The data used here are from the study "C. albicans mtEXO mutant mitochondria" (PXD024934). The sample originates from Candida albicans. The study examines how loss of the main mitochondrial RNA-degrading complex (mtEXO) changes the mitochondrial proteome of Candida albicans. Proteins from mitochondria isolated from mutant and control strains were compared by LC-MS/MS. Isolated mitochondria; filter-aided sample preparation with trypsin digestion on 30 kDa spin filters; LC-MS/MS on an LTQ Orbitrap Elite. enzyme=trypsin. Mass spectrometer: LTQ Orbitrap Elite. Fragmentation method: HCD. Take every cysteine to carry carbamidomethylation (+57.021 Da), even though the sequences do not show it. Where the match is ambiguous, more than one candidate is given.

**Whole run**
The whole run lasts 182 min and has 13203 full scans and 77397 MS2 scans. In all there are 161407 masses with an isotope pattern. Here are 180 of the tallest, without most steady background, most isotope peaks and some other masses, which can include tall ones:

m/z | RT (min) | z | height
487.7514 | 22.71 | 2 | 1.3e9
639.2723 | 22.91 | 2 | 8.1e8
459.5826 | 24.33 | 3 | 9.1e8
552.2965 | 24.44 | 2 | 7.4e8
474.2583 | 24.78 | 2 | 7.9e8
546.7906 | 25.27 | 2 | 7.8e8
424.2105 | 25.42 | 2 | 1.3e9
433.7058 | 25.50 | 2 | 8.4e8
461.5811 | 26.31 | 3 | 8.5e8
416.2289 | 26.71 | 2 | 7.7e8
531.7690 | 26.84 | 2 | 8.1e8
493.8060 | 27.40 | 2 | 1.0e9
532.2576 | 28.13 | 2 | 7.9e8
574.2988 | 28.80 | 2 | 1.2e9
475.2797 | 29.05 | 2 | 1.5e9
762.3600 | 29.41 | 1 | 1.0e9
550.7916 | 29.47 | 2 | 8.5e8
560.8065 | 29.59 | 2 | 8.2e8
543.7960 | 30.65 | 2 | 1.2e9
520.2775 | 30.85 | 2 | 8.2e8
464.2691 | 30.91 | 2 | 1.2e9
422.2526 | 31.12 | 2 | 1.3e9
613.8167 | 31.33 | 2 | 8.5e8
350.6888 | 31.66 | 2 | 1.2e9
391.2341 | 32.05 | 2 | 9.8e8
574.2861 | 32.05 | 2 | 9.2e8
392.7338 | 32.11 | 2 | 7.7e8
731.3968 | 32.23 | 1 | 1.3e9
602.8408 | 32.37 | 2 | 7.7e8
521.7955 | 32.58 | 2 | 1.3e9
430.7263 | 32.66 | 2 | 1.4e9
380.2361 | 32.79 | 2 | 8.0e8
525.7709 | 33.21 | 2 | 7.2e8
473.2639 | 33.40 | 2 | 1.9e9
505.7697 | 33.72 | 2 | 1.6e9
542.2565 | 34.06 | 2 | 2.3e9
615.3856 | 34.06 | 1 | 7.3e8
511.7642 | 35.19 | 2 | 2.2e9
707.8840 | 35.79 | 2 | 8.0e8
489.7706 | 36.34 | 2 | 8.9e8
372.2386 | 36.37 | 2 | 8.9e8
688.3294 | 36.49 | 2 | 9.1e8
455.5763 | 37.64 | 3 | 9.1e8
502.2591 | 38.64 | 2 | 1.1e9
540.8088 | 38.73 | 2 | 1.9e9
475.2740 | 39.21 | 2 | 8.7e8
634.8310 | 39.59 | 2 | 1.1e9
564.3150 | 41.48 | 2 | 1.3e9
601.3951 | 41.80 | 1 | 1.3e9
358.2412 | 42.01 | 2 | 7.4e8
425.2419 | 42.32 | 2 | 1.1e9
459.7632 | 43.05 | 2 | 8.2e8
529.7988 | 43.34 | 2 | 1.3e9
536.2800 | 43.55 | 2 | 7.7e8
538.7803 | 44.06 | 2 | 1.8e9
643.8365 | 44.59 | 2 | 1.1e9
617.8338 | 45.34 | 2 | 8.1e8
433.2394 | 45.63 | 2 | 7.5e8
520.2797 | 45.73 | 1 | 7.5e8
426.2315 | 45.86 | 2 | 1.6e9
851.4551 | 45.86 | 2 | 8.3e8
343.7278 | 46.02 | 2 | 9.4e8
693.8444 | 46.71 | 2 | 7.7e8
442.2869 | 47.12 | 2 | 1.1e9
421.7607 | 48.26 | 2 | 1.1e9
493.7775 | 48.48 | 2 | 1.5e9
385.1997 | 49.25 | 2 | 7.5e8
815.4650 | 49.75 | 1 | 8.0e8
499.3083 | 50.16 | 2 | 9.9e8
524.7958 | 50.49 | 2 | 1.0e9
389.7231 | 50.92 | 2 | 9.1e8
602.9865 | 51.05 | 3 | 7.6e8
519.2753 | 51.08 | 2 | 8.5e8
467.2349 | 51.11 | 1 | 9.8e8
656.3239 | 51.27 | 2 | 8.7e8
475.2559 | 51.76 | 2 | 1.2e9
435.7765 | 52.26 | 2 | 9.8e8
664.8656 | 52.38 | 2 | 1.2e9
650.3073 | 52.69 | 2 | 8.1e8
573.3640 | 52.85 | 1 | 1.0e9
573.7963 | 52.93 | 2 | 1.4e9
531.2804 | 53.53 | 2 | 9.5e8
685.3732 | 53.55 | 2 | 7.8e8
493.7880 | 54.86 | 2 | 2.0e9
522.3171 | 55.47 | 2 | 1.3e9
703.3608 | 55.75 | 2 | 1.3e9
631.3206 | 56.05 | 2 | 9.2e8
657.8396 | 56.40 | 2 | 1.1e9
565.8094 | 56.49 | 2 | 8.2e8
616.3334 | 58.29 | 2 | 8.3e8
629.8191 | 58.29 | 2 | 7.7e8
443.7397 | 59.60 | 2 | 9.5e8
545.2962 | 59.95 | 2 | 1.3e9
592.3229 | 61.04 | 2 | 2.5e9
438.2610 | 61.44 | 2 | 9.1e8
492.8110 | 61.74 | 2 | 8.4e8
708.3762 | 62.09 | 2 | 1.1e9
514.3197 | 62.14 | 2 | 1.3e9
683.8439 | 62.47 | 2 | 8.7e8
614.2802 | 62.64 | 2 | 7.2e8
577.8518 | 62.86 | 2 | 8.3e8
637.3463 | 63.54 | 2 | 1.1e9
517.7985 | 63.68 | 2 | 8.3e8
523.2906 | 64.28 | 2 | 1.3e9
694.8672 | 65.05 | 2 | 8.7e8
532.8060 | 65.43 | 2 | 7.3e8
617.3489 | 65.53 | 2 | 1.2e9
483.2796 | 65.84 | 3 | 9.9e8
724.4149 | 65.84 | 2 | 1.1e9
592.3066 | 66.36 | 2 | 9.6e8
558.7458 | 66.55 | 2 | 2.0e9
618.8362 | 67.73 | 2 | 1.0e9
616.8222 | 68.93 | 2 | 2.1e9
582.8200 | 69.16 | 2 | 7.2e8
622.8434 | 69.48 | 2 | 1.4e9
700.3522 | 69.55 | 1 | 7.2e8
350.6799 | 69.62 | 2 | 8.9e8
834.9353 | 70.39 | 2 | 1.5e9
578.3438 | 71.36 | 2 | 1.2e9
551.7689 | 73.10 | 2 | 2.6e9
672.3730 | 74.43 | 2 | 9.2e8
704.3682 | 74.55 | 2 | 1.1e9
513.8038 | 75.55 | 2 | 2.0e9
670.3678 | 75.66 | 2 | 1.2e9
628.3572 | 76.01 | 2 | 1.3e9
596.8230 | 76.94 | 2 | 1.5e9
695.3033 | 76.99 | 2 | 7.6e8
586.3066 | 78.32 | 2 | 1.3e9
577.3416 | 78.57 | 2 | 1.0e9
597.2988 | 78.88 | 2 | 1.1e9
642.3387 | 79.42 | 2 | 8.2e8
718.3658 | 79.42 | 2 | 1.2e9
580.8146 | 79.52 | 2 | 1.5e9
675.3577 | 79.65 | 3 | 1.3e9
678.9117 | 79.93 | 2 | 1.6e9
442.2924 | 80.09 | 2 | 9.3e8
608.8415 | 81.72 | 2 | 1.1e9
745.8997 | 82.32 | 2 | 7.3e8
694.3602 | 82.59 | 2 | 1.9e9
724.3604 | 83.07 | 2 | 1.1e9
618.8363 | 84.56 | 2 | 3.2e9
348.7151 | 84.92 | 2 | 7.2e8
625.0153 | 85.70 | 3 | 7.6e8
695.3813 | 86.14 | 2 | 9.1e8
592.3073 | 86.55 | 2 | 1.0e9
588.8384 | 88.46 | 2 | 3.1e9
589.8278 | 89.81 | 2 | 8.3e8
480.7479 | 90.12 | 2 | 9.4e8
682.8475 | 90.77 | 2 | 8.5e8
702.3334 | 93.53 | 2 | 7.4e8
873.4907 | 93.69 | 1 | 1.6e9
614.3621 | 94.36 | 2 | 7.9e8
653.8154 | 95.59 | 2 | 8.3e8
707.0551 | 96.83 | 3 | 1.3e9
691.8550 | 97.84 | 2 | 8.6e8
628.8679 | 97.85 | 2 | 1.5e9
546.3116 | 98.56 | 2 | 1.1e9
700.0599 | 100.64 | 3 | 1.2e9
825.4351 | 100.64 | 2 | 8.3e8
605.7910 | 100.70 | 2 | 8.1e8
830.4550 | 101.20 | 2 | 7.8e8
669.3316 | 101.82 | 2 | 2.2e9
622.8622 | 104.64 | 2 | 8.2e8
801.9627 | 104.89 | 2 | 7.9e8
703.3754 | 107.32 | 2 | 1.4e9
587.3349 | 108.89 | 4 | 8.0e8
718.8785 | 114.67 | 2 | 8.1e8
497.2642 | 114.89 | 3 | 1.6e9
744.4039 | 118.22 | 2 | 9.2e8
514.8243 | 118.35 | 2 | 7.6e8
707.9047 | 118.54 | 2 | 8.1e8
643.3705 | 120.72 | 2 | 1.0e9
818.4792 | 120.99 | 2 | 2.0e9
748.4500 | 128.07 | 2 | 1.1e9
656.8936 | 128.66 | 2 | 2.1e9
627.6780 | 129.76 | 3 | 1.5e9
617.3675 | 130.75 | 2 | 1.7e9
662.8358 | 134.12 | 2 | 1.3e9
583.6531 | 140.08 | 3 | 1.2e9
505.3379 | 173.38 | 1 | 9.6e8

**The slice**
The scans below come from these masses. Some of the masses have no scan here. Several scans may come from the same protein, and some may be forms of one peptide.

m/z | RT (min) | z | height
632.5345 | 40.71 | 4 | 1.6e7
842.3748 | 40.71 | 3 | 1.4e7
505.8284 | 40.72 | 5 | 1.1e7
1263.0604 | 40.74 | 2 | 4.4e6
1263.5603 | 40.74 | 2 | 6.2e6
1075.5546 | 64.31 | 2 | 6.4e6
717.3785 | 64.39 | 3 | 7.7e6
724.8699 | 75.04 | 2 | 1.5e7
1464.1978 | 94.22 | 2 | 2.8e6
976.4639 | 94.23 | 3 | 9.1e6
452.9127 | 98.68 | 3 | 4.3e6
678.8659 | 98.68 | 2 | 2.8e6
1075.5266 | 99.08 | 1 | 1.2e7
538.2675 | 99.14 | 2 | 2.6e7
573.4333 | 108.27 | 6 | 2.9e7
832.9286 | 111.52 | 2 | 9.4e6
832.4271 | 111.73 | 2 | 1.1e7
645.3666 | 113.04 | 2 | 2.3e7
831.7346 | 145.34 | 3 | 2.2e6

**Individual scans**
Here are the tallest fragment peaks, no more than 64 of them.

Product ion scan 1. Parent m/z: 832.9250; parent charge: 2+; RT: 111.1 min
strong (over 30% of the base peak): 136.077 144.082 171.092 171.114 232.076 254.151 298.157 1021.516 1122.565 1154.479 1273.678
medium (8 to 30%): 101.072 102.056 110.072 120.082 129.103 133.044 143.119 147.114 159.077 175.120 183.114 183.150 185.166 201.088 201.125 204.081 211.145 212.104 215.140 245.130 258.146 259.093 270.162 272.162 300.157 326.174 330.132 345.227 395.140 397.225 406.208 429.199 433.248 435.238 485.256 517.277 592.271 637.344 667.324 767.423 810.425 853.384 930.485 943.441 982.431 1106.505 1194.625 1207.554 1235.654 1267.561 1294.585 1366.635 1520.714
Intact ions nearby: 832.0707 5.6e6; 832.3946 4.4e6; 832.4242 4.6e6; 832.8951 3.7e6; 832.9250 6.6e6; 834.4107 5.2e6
First choice: VAEELTPNPVEYFR isolated at M+1 (firm)
Source protein: Phosphatidylserine decarboxylase proenzyme 1, mitochondrial (PSD1, Q5ABC5)
Assigned peaks:
ion	m/z
y(1) +R	175.120
y(3) +YF	485.256
y(6) +PVE	810.425
y(8) +PN	1021.516
y(9) +T	1122.565
y(10) +L	1235.654
b(2) +VA	171.114
b(3) +E	300.157
b(4) +E	429.199
a(2)	143.119
a(3)	272.162
int. PVE	326.174
int. AEE	330.132
imm. E	102.056
imm. F	120.082
imm. Y	136.077

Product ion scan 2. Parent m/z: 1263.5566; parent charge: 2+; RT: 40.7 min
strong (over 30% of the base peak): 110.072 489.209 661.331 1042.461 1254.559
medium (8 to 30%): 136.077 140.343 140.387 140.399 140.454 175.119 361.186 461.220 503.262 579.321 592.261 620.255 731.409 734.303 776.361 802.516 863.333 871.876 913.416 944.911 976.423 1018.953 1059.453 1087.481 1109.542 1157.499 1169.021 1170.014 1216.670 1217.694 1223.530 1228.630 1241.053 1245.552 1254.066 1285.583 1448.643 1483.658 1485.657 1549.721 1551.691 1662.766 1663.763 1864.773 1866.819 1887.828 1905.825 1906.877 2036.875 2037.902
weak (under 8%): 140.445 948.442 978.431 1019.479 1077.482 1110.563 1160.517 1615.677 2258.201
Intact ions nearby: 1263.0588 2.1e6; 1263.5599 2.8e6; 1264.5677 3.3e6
First choice: STYHMNELTYKDEHDGTAAGER isolated at M+1 (firm)
Source protein: Phosphatidylserine decarboxylase proenzyme 1, mitochondrial (PSD1, Q5ABC5)
Assigned peaks:
ion	m/z
y(1) +R	175.119
y(3) +GE	361.186
y(5) +AA	503.262
y(7) +GT	661.331
y(8) +D	776.361
y(9) +H	913.416
y(10) +E	1042.461
y(11) +D	1157.499
y(12) +K	1285.583
y(13) +Y	1448.643
y(15) +LT	1662.766
y(17) +NE	1905.825
y(18) +M	2036.875
y(18)^2	1018.953
y(19)^2 +H	1087.481
y(20)^2 +Y	1169.021
b(4)	489.209
b(5) +M	620.255
b(6) +N	734.303
b(7) +E	863.333
b(8) +L	976.423
b(9) +T	1077.482
b(12) +YKD	1483.658
b(15) +EHD	1864.773
y(17)-H2O	1887.828
y(17)-NH3^2	944.911
y(20)-NH3^2	1160.517
b(9)-H2O	1059.453
a(5)	592.261
parent-H2O^2	1254.066
parent-NH3^2	1254.559
imm. H	110.072
imm. Y	136.077
y(15) isotope	1663.763

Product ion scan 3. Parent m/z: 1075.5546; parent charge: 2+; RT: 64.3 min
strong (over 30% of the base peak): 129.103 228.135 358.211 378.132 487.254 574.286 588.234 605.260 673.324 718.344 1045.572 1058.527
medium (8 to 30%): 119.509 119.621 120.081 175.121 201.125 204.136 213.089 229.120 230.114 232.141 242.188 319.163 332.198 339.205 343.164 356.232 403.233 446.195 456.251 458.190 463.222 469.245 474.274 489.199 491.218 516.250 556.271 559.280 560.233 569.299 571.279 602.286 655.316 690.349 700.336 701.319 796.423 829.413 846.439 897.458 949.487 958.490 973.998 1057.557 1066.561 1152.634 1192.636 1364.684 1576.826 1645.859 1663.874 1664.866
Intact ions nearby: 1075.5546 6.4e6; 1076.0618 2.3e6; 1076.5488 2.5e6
First choice: DIKPDARPIADGDLVSPADGK (good)
Source protein: Phosphatidylserine decarboxylase proenzyme 1, mitochondrial (PSD1, Q5ABC5)
Assigned peaks:
ion	m/z
y(2) +GK	204.136
y(3) +D	319.163
y(5) +PA	487.254
y(6) +S	574.286
y(10)	958.490
y(18)^2	897.458
b(2) +DI	229.120
b(5) +KPD	569.299
b(11)	1192.636
b(13) +GD	1364.684
b(15) +LV	1576.826
b(16) +S	1663.874
b(19)^2 +PAD	973.998
y(1)-H2O	129.103
y(5)-H2O	469.245
y(6)-H2O	556.271
b(3)-H2O	339.205
b(16)-H2O	1645.859
a(2)	201.125
parent-H2O^2	1066.561
b(16) isotope	1664.866

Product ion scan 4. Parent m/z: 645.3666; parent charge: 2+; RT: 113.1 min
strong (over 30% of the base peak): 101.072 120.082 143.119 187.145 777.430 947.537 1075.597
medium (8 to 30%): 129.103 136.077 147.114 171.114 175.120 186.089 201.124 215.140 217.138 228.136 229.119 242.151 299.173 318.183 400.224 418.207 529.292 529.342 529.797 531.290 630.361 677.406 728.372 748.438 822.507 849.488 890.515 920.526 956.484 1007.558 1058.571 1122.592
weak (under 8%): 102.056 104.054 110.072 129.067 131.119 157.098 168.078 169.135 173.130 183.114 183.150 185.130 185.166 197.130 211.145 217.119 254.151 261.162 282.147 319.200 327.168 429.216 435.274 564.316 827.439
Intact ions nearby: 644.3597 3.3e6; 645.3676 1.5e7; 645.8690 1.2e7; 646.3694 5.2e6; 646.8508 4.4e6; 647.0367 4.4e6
First choice: TLQGLFVLNER (firm)
Source protein: Phosphatidylserine decarboxylase proenzyme 1, mitochondrial (PSD1, Q5ABC5)
Assigned peaks:
ion	m/z
y(1) +R	175.120
y(3) +NE	418.207
y(4) +L	531.290
y(5) +V	630.361
y(6) +F	777.430
y(7) +L	890.515
y(8) +G	947.537
y(9) +Q	1075.597
b(2) +TL	215.140
b(4) +QG	400.224
y(9)-NH3	1058.571
y(9)-H2O^2	529.292
b(2)-H2O	197.130
a(2)	187.145
int. GL-CO	143.119
int. GL	171.114
int. QG	186.089
int. LN	228.136
int. LQ	242.151
int. LF	261.162
int. LQG	299.173
int. GLF	318.183
imm. Q	101.072
imm. E	102.056
imm. F	120.082
y(9)-H2O^2 isotope	529.797

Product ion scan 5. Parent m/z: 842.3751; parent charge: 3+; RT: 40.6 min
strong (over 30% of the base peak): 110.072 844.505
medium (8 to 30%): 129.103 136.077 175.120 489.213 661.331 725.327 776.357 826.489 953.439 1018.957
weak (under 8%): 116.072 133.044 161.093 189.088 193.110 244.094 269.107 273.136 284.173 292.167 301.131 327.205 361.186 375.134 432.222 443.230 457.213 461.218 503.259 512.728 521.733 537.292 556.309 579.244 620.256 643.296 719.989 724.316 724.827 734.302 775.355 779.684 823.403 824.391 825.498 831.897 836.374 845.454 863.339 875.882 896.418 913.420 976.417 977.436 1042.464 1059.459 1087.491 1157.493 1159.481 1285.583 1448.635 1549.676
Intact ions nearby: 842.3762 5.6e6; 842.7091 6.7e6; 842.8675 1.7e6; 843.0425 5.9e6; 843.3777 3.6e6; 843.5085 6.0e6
First choice: STYHMNELTYKDEHDGTAAGER (firm)
Source protein: Phosphatidylserine decarboxylase proenzyme 1, mitochondrial (PSD1, Q5ABC5)
Assigned peaks:
ion	m/z
y(1) +R	175.120
y(3) +GE	361.186
y(4) +A	432.222
y(5) +A	503.259
y(7) +GT	661.331
y(8) +D	776.357
y(9) +H	913.420
y(9)^2	457.213
y(10) +E	1042.464
y(10)^2	521.733
y(11) +D	1157.493
y(11)^2	579.244
y(12) +K	1285.583
y(12)^2	643.296
y(13) +Y	1448.635
y(13)^2	724.827
y(14) +T	1549.676
y(14)^2	775.355
y(15)^2 +L	831.897
y(16)^2 +E	896.418
y(17)^2 +N	953.439
y(18)^2 +M	1018.957
y(19)^2 +H	1087.491
y(19)^3	725.327
y(20)^3 +Y	779.684
b(2) +ST	189.088
b(4) +YH	489.213
b(5) +M	620.256
b(6) +N	734.302
b(7) +E	863.339
b(8) +L	976.417
y(10)-H2O^2	512.728
b(9)-H2O	1059.459
a(2)	161.093
a(4)	461.218
parent-H2O^3	836.374
int. NE	244.094
int. HM	269.107
int. YH-CO	273.136
int. YK	292.167
int. YH	301.131
int. MNE	375.134
imm. H	110.072
imm. Y	136.077

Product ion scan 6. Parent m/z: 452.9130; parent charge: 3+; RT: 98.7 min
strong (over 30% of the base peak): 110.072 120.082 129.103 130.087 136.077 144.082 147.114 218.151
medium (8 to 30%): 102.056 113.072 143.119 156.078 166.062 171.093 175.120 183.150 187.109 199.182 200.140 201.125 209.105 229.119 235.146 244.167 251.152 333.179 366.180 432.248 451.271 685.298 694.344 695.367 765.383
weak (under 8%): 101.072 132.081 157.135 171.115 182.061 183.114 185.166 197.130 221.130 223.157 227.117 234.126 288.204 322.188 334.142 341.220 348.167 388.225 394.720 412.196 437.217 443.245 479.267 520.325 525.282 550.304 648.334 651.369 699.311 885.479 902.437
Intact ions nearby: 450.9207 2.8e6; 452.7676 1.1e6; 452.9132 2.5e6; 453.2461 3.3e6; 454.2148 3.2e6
First choice: ILDLHAFDVDAK (firm)
Source protein: CobW/HypB/UreG nucleotide-binding domain-containing protein (CAALFM_C702960CA, A0A1D8PR82)
Assigned peaks:
ion	m/z
y(1) +K	147.114
y(2) +A	218.151
y(3) +D	333.179
y(4) +V	432.248
y(6) +FD	694.344
y(7) +A	765.383
y(8) +H	902.437
y(1)-H2O	129.103
y(1)-NH3	130.087
y(2)-H2O	200.140
y(2)-NH3	201.125
a(2)	199.182
int. HA	209.105
int. LH-CO	223.157
int. LD	229.119
int. LH	251.152
int. LHA	322.188
int. AFD	334.142
int. DLH	366.180
int. DLHA	437.217
int. LDLH	479.267
imm. H	110.072
imm. F	120.082

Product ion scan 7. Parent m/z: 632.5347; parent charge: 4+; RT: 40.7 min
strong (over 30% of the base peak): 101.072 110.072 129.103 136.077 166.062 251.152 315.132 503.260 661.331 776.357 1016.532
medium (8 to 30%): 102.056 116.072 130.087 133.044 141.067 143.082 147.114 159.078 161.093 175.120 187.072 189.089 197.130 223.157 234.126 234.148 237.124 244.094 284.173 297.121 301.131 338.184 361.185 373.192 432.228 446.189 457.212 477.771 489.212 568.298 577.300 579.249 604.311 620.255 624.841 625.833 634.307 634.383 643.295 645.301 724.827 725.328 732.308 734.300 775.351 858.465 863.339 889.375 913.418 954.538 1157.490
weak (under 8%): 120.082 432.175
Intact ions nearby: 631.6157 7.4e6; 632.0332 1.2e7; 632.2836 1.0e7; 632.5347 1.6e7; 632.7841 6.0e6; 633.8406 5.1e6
First choice: STYHMNELTYKDEHDGTAAGER isolated at M+2 (firm)
Source protein: Phosphatidylserine decarboxylase proenzyme 1, mitochondrial (PSD1, Q5ABC5)
Assigned peaks:
ion	m/z
y(1) +R	175.120
y(3) +GE	361.185
y(5) +AA	503.260
y(6) +T	604.311
y(7) +G	661.331
y(8) +D	776.357
y(9) +H	913.418
y(9)^2	457.212
y(11) +DE	1157.490
y(11)^2	579.249
y(12)^2 +K	643.295
y(13)^2 +Y	724.827
y(14)^2 +T	775.351
y(19)^3	725.328
b(2) +ST	189.089
b(4) +YH	489.212
b(5) +M	620.255
b(6) +N	734.300
b(7) +E	863.339
b(7)^2	432.175
a(2)	161.093
int. GT-H2O	141.067
int. AA	143.082
int. GT	159.078
int. GE	187.072
int. NE	244.094
int. YH	301.131
imm. E	102.056
imm. H	110.072
imm. Y	136.077

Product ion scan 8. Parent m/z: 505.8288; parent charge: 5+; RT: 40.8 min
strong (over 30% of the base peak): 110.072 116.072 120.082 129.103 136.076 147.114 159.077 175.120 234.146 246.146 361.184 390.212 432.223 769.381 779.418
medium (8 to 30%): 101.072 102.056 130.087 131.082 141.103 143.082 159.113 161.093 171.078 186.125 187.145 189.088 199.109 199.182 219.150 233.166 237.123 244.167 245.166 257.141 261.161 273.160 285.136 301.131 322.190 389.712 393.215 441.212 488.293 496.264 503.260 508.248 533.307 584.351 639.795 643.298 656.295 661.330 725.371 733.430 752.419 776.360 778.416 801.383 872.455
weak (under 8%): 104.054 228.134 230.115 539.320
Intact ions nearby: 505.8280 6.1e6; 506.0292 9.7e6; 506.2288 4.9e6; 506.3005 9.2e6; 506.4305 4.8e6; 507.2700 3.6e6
The same neutral mass as scan 5, in a different charge state and at about the same time. Shared peaks include that scan's b(2), y(1), y(3), y(4), y(5), y(7), y(8) and y(12)^2.
First choice: STYHMNELTYKDEHDGTAAGER (good)
Source protein: Phosphatidylserine decarboxylase proenzyme 1, mitochondrial (PSD1, Q5ABC5)
Assigned peaks:
ion	m/z
y(1) +R	175.120
y(3) +GE	361.184
y(4) +A	432.223
y(5) +A	503.260
y(7) +GT	661.330
y(8) +D	776.360
y(12)^2	643.298
b(2) +ST	189.088
b(2)-H2O	171.078
a(2)	161.093
int. GTA	230.115
int. TYK	393.215
imm. E	102.056
imm. M	104.054
imm. H	110.072
imm. Y	136.076

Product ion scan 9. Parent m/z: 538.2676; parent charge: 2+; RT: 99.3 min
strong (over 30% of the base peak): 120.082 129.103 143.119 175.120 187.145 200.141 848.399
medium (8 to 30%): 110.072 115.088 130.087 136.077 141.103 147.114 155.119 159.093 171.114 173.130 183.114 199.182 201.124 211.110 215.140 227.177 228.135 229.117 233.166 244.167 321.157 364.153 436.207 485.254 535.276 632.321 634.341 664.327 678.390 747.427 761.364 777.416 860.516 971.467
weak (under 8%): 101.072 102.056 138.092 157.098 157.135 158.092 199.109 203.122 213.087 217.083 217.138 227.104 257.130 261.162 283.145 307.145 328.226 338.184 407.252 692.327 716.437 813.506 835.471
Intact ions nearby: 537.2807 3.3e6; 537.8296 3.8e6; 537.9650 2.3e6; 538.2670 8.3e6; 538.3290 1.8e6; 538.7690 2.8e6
First choice: NLSEFFYR (firm)
Source protein: Phosphatidylserine decarboxylase proenzyme 1, mitochondrial (PSD1, Q5ABC5)
Assigned peaks:
ion	m/z
y(1) +R	175.120
y(2) +Y	338.184
y(3) +F	485.254
y(4) +F	632.321
y(5) +E	761.364
y(6) +S	848.399
b(2) +NL	228.135
y(1)-NH3	158.092
y(2)-NH3	321.157
b(2)-NH3	211.110
a(2)	200.141
int. SEF	364.153
imm. E	102.056
imm. F	120.082
imm. Y	136.077

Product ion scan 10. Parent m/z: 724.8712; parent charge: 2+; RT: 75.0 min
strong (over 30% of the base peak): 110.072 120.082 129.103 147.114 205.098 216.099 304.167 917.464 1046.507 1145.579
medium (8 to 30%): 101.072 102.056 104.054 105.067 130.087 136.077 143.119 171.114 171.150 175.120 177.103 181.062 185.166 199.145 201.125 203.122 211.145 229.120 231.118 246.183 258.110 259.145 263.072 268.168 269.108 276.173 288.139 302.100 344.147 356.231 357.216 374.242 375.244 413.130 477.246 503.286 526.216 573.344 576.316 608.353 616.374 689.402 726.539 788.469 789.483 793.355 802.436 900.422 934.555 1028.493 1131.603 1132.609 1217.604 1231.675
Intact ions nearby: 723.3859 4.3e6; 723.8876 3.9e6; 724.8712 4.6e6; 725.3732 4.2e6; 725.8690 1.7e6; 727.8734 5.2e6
First choice: FGVVEN(deam)GEIEQVK (firm)
Source protein: Phosphatidylserine decarboxylase proenzyme 1, mitochondrial (PSD1, Q5ABC5)
Assigned peaks:
ion	m/z
y(1) +K	147.114
y(2) +V	246.183
y(3) +Q	374.242
y(4) +E	503.286
y(5) +I	616.374
y(7) +GE	802.436
y(8) +N(deam)	917.464
y(9) +E	1046.507
y(10) +V	1145.579
b(2) +FG	205.098
b(3) +V	304.167
y(1)-H2O	129.103
y(1)-NH3	130.087
y(3)-H2O	356.231
y(3)-NH3	357.216
y(9)-H2O	1028.493
a(2)	177.103
a(3)	276.173
int. VV-CO	171.150
int. VV	199.145
int. VE-CO	201.125
int. VE	229.120
int. EQ	258.110
int. EN(deam)G	302.100
int. VEN(deam)	344.147
imm. Q	101.072
imm. E	102.056
imm. F	120.082

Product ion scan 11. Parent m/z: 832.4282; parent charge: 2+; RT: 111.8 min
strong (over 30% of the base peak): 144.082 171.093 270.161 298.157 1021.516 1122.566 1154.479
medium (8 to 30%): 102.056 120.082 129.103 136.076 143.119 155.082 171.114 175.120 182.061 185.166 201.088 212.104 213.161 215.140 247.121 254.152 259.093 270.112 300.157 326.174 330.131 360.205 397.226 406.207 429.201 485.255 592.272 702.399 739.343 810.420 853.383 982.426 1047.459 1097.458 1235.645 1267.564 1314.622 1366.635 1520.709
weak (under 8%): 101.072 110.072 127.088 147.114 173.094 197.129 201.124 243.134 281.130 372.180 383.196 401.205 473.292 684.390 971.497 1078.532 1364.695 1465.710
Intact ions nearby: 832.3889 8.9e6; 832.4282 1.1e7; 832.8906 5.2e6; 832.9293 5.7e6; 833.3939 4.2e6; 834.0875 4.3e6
First choice: VAEELTPNPVEYFR (firm)
Source protein: Phosphatidylserine decarboxylase proenzyme 1, mitochondrial (PSD1, Q5ABC5)
Assigned peaks:
ion	m/z
y(1) +R	175.120
y(3) +YF	485.255
y(6) +PVE	810.420
y(8) +PN	1021.516
y(9) +T	1122.566
y(10) +L	1235.645
y(11) +E	1364.695
b(2) +VA	171.114
b(3) +E	300.157
b(4) +E	429.201
a(2)	143.119
a(4)	401.205
int. PVE	326.174
int. AEE	330.131
int. EEL	372.180
imm. E	102.056
imm. F	120.082
imm. Y	136.076

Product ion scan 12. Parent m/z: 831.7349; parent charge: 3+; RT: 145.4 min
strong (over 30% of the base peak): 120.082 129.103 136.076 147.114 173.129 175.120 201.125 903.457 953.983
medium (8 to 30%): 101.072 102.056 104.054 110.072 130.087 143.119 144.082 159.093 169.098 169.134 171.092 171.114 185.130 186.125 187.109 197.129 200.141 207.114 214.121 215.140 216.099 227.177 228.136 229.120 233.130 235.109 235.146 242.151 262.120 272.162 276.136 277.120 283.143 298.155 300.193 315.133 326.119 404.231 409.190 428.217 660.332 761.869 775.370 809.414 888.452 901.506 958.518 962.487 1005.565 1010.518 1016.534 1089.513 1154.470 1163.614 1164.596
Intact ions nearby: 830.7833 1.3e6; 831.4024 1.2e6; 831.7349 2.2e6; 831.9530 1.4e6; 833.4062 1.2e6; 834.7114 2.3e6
First choice: VYSAIFGVNLDEMENPDLSSYK isolated at M+2 (speculative)
Source protein: Phosphatidylserine decarboxylase proenzyme 1, mitochondrial (PSD1, Q5ABC5), if the peptide is right
Assigned peaks:
ion	m/z
y(1) +K	147.114
y(7)	809.414
y(1)-H2O	129.103
y(1)-NH3	130.087
a(2)	235.146
int. SAI	272.162
imm. E	102.056
imm. M	104.054
imm. F	120.082
imm. Y	136.076

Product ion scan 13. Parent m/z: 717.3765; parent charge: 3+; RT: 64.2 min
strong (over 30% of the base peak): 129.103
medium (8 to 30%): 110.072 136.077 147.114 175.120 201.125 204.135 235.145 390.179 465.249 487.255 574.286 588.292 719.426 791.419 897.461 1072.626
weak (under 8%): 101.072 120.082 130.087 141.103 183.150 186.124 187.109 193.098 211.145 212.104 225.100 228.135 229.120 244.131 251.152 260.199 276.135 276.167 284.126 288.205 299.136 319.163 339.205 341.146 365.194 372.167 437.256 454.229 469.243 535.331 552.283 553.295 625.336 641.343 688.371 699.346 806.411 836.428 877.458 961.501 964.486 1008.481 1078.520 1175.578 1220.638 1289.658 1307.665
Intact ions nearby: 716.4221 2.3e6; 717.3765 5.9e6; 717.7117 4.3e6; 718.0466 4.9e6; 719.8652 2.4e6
The same neutral mass as scan 3, in a different charge state and at about the same time. Recurring here: scan 3's b(2), y(2), y(3), y(5), y(6) and y(18)^2.
First choice: DIKPDARPIADGDLVSPADGK (good)
Source protein: Phosphatidylserine decarboxylase proenzyme 1, mitochondrial (PSD1, Q5ABC5)
Assigned peaks:
ion	m/z
y(1) +K	147.114
y(2) +G	204.135
y(3) +D	319.163
y(5) +PA	487.255
y(5)^2	244.131
y(6) +S	574.286
y(16)^2	791.419
y(18)^2 +PD	897.461
y(19)^2 +K	961.501
y(19)^3	641.343
b(2) +DI	229.120
b(12)^2	625.336
y(1)-H2O	129.103
y(1)-NH3	130.087
y(2)-H2O	186.124
y(2)-NH3	187.109
y(5)-H2O	469.243
b(3)-H2O	339.205
a(2)	201.125
int. PDA	284.126
int. PADG	341.146
int. PIADG	454.229

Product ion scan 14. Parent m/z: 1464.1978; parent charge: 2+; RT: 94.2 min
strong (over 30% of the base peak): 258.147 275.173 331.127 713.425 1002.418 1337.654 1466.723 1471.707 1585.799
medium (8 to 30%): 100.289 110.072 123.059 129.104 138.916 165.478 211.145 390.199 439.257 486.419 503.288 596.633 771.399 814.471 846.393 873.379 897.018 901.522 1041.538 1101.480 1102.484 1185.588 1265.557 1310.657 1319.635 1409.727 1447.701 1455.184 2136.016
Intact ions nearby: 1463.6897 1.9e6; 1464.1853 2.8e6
First choice: TNDIYEHEVYSSASSVNESTPLLDQK isolated at M+1 (good)
Source protein: Phosphatidylserine decarboxylase proenzyme 1, mitochondrial (PSD1, Q5ABC5)
Assigned peaks:
ion	m/z
y(2) +QK	275.173
y(3) +D	390.199
y(4) +L	503.288
y(6) +PL	713.425
y(7) +T	814.471
b(3) +TND	331.127
b(7)	873.379
b(8) +E	1002.418
b(9) +V	1101.480
y(1)-H2O	129.104
y(2)-NH3	258.147
parent-NH3^2	1455.184
int. PL	211.145
int. PLLD	439.257
imm. H	110.072
b(9) isotope	1102.484

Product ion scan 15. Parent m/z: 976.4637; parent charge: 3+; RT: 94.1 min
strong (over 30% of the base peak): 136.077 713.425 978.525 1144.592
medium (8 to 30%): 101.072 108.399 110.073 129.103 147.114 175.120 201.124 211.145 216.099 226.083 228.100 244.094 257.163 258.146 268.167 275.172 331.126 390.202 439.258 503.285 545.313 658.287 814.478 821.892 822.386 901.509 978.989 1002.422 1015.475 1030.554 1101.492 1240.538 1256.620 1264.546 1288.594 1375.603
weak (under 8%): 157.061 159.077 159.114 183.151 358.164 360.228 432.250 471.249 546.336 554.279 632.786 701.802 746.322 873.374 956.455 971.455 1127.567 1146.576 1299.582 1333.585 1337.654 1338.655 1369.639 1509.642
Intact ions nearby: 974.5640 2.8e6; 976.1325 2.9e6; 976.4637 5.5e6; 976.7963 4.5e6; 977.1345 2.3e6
First choice: TNDIYEHEVYSSASSVNESTPLLDQK isolated at M+1 (firm)
Source protein: Phosphatidylserine decarboxylase proenzyme 1, mitochondrial (PSD1, Q5ABC5)
Assigned peaks:
ion	m/z
y(1) +K	147.114
y(2) +Q	275.172
y(3) +D	390.202
y(4) +L	503.285
y(6) +PL	713.425
y(7) +T	814.478
y(8) +S	901.509
y(9) +E	1030.554
y(10) +N	1144.592
b(2) +TN	216.099
b(3) +D	331.126
b(7)	873.374
b(8) +E	1002.422
b(9) +V	1101.492
b(10) +Y	1264.546
b(10)^2	632.786
b(13) +SSA	1509.642
y(1)-H2O	129.103
y(2)-H2O	257.163
y(2)-NH3	258.146
y(10)-NH3	1127.567
b(11)-H2O	1333.585
b(13)-H2O^2	746.322
int. SA	159.077
int. PL-CO	183.151
int. PL	211.145
int. NE-H2O	226.083
int. NE	244.094
int. PLLD	439.258
imm. Q	101.072
imm. H	110.073
imm. Y	136.077

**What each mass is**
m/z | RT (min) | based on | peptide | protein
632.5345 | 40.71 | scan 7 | STYHMNELTYKDEHDGTAAGER isolated at M+2 | PSD1
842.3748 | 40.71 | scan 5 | STYHMNELTYKDEHDGTAAGER | PSD1
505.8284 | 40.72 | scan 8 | STYHMNELTYKDEHDGTAAGER | PSD1
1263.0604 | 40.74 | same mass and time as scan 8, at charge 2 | STYHMNELTYKDEHDGTAAGER | PSD1
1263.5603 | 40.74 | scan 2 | STYHMNELTYKDEHDGTAAGER isolated at M+1 | PSD1
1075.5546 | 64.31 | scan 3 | DIKPDARPIADGDLVSPADGK | PSD1
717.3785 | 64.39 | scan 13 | DIKPDARPIADGDLVSPADGK | PSD1
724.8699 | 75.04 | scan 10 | FGVVEN(deam)GEIEQVK | PSD1
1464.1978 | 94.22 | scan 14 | TNDIYEHEVYSSASSVNESTPLLDQK isolated at M+1 | PSD1
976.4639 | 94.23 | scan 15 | TNDIYEHEVYSSASSVNESTPLLDQK isolated at M+1 | PSD1
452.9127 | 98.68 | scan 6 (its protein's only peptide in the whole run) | ILDLHAFDVDAK | CobW/HypB/UreG nucleotide-binding domain-containing protein (A0A1D8PR82) (rests on one peptide)
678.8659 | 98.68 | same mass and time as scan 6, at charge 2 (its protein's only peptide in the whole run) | ILDLHAFDVDAK | CobW/HypB/UreG nucleotide-binding domain-containing protein (A0A1D8PR82) (rests on one peptide)
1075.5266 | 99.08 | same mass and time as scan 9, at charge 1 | NLSEFFYR | PSD1
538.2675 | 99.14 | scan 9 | NLSEFFYR | PSD1
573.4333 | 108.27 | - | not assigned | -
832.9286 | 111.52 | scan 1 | VAEELTPNPVEYFR isolated at M+1 | PSD1
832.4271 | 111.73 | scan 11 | VAEELTPNPVEYFR | PSD1
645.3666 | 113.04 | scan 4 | TLQGLFVLNER | PSD1
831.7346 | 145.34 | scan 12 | VYSAIFGVNLDEMENPDLSSYK isolated at M+2 (only a guess) | PSD1, if the peptide is right

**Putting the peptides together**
- Scans 1, 2, 3, 4, 5, 7, 8, 9, 10, 11, 13, 14 and 15: 7 peptides of Phosphatidylserine decarboxylase proenzyme 1, mitochondrial (PSD1, Q5ABC5). These scans cover residues 234-262, 266-278, 340-361, 370-383, 430-440 and 475-500 of its 590 residues. Scan 12 may belong here too.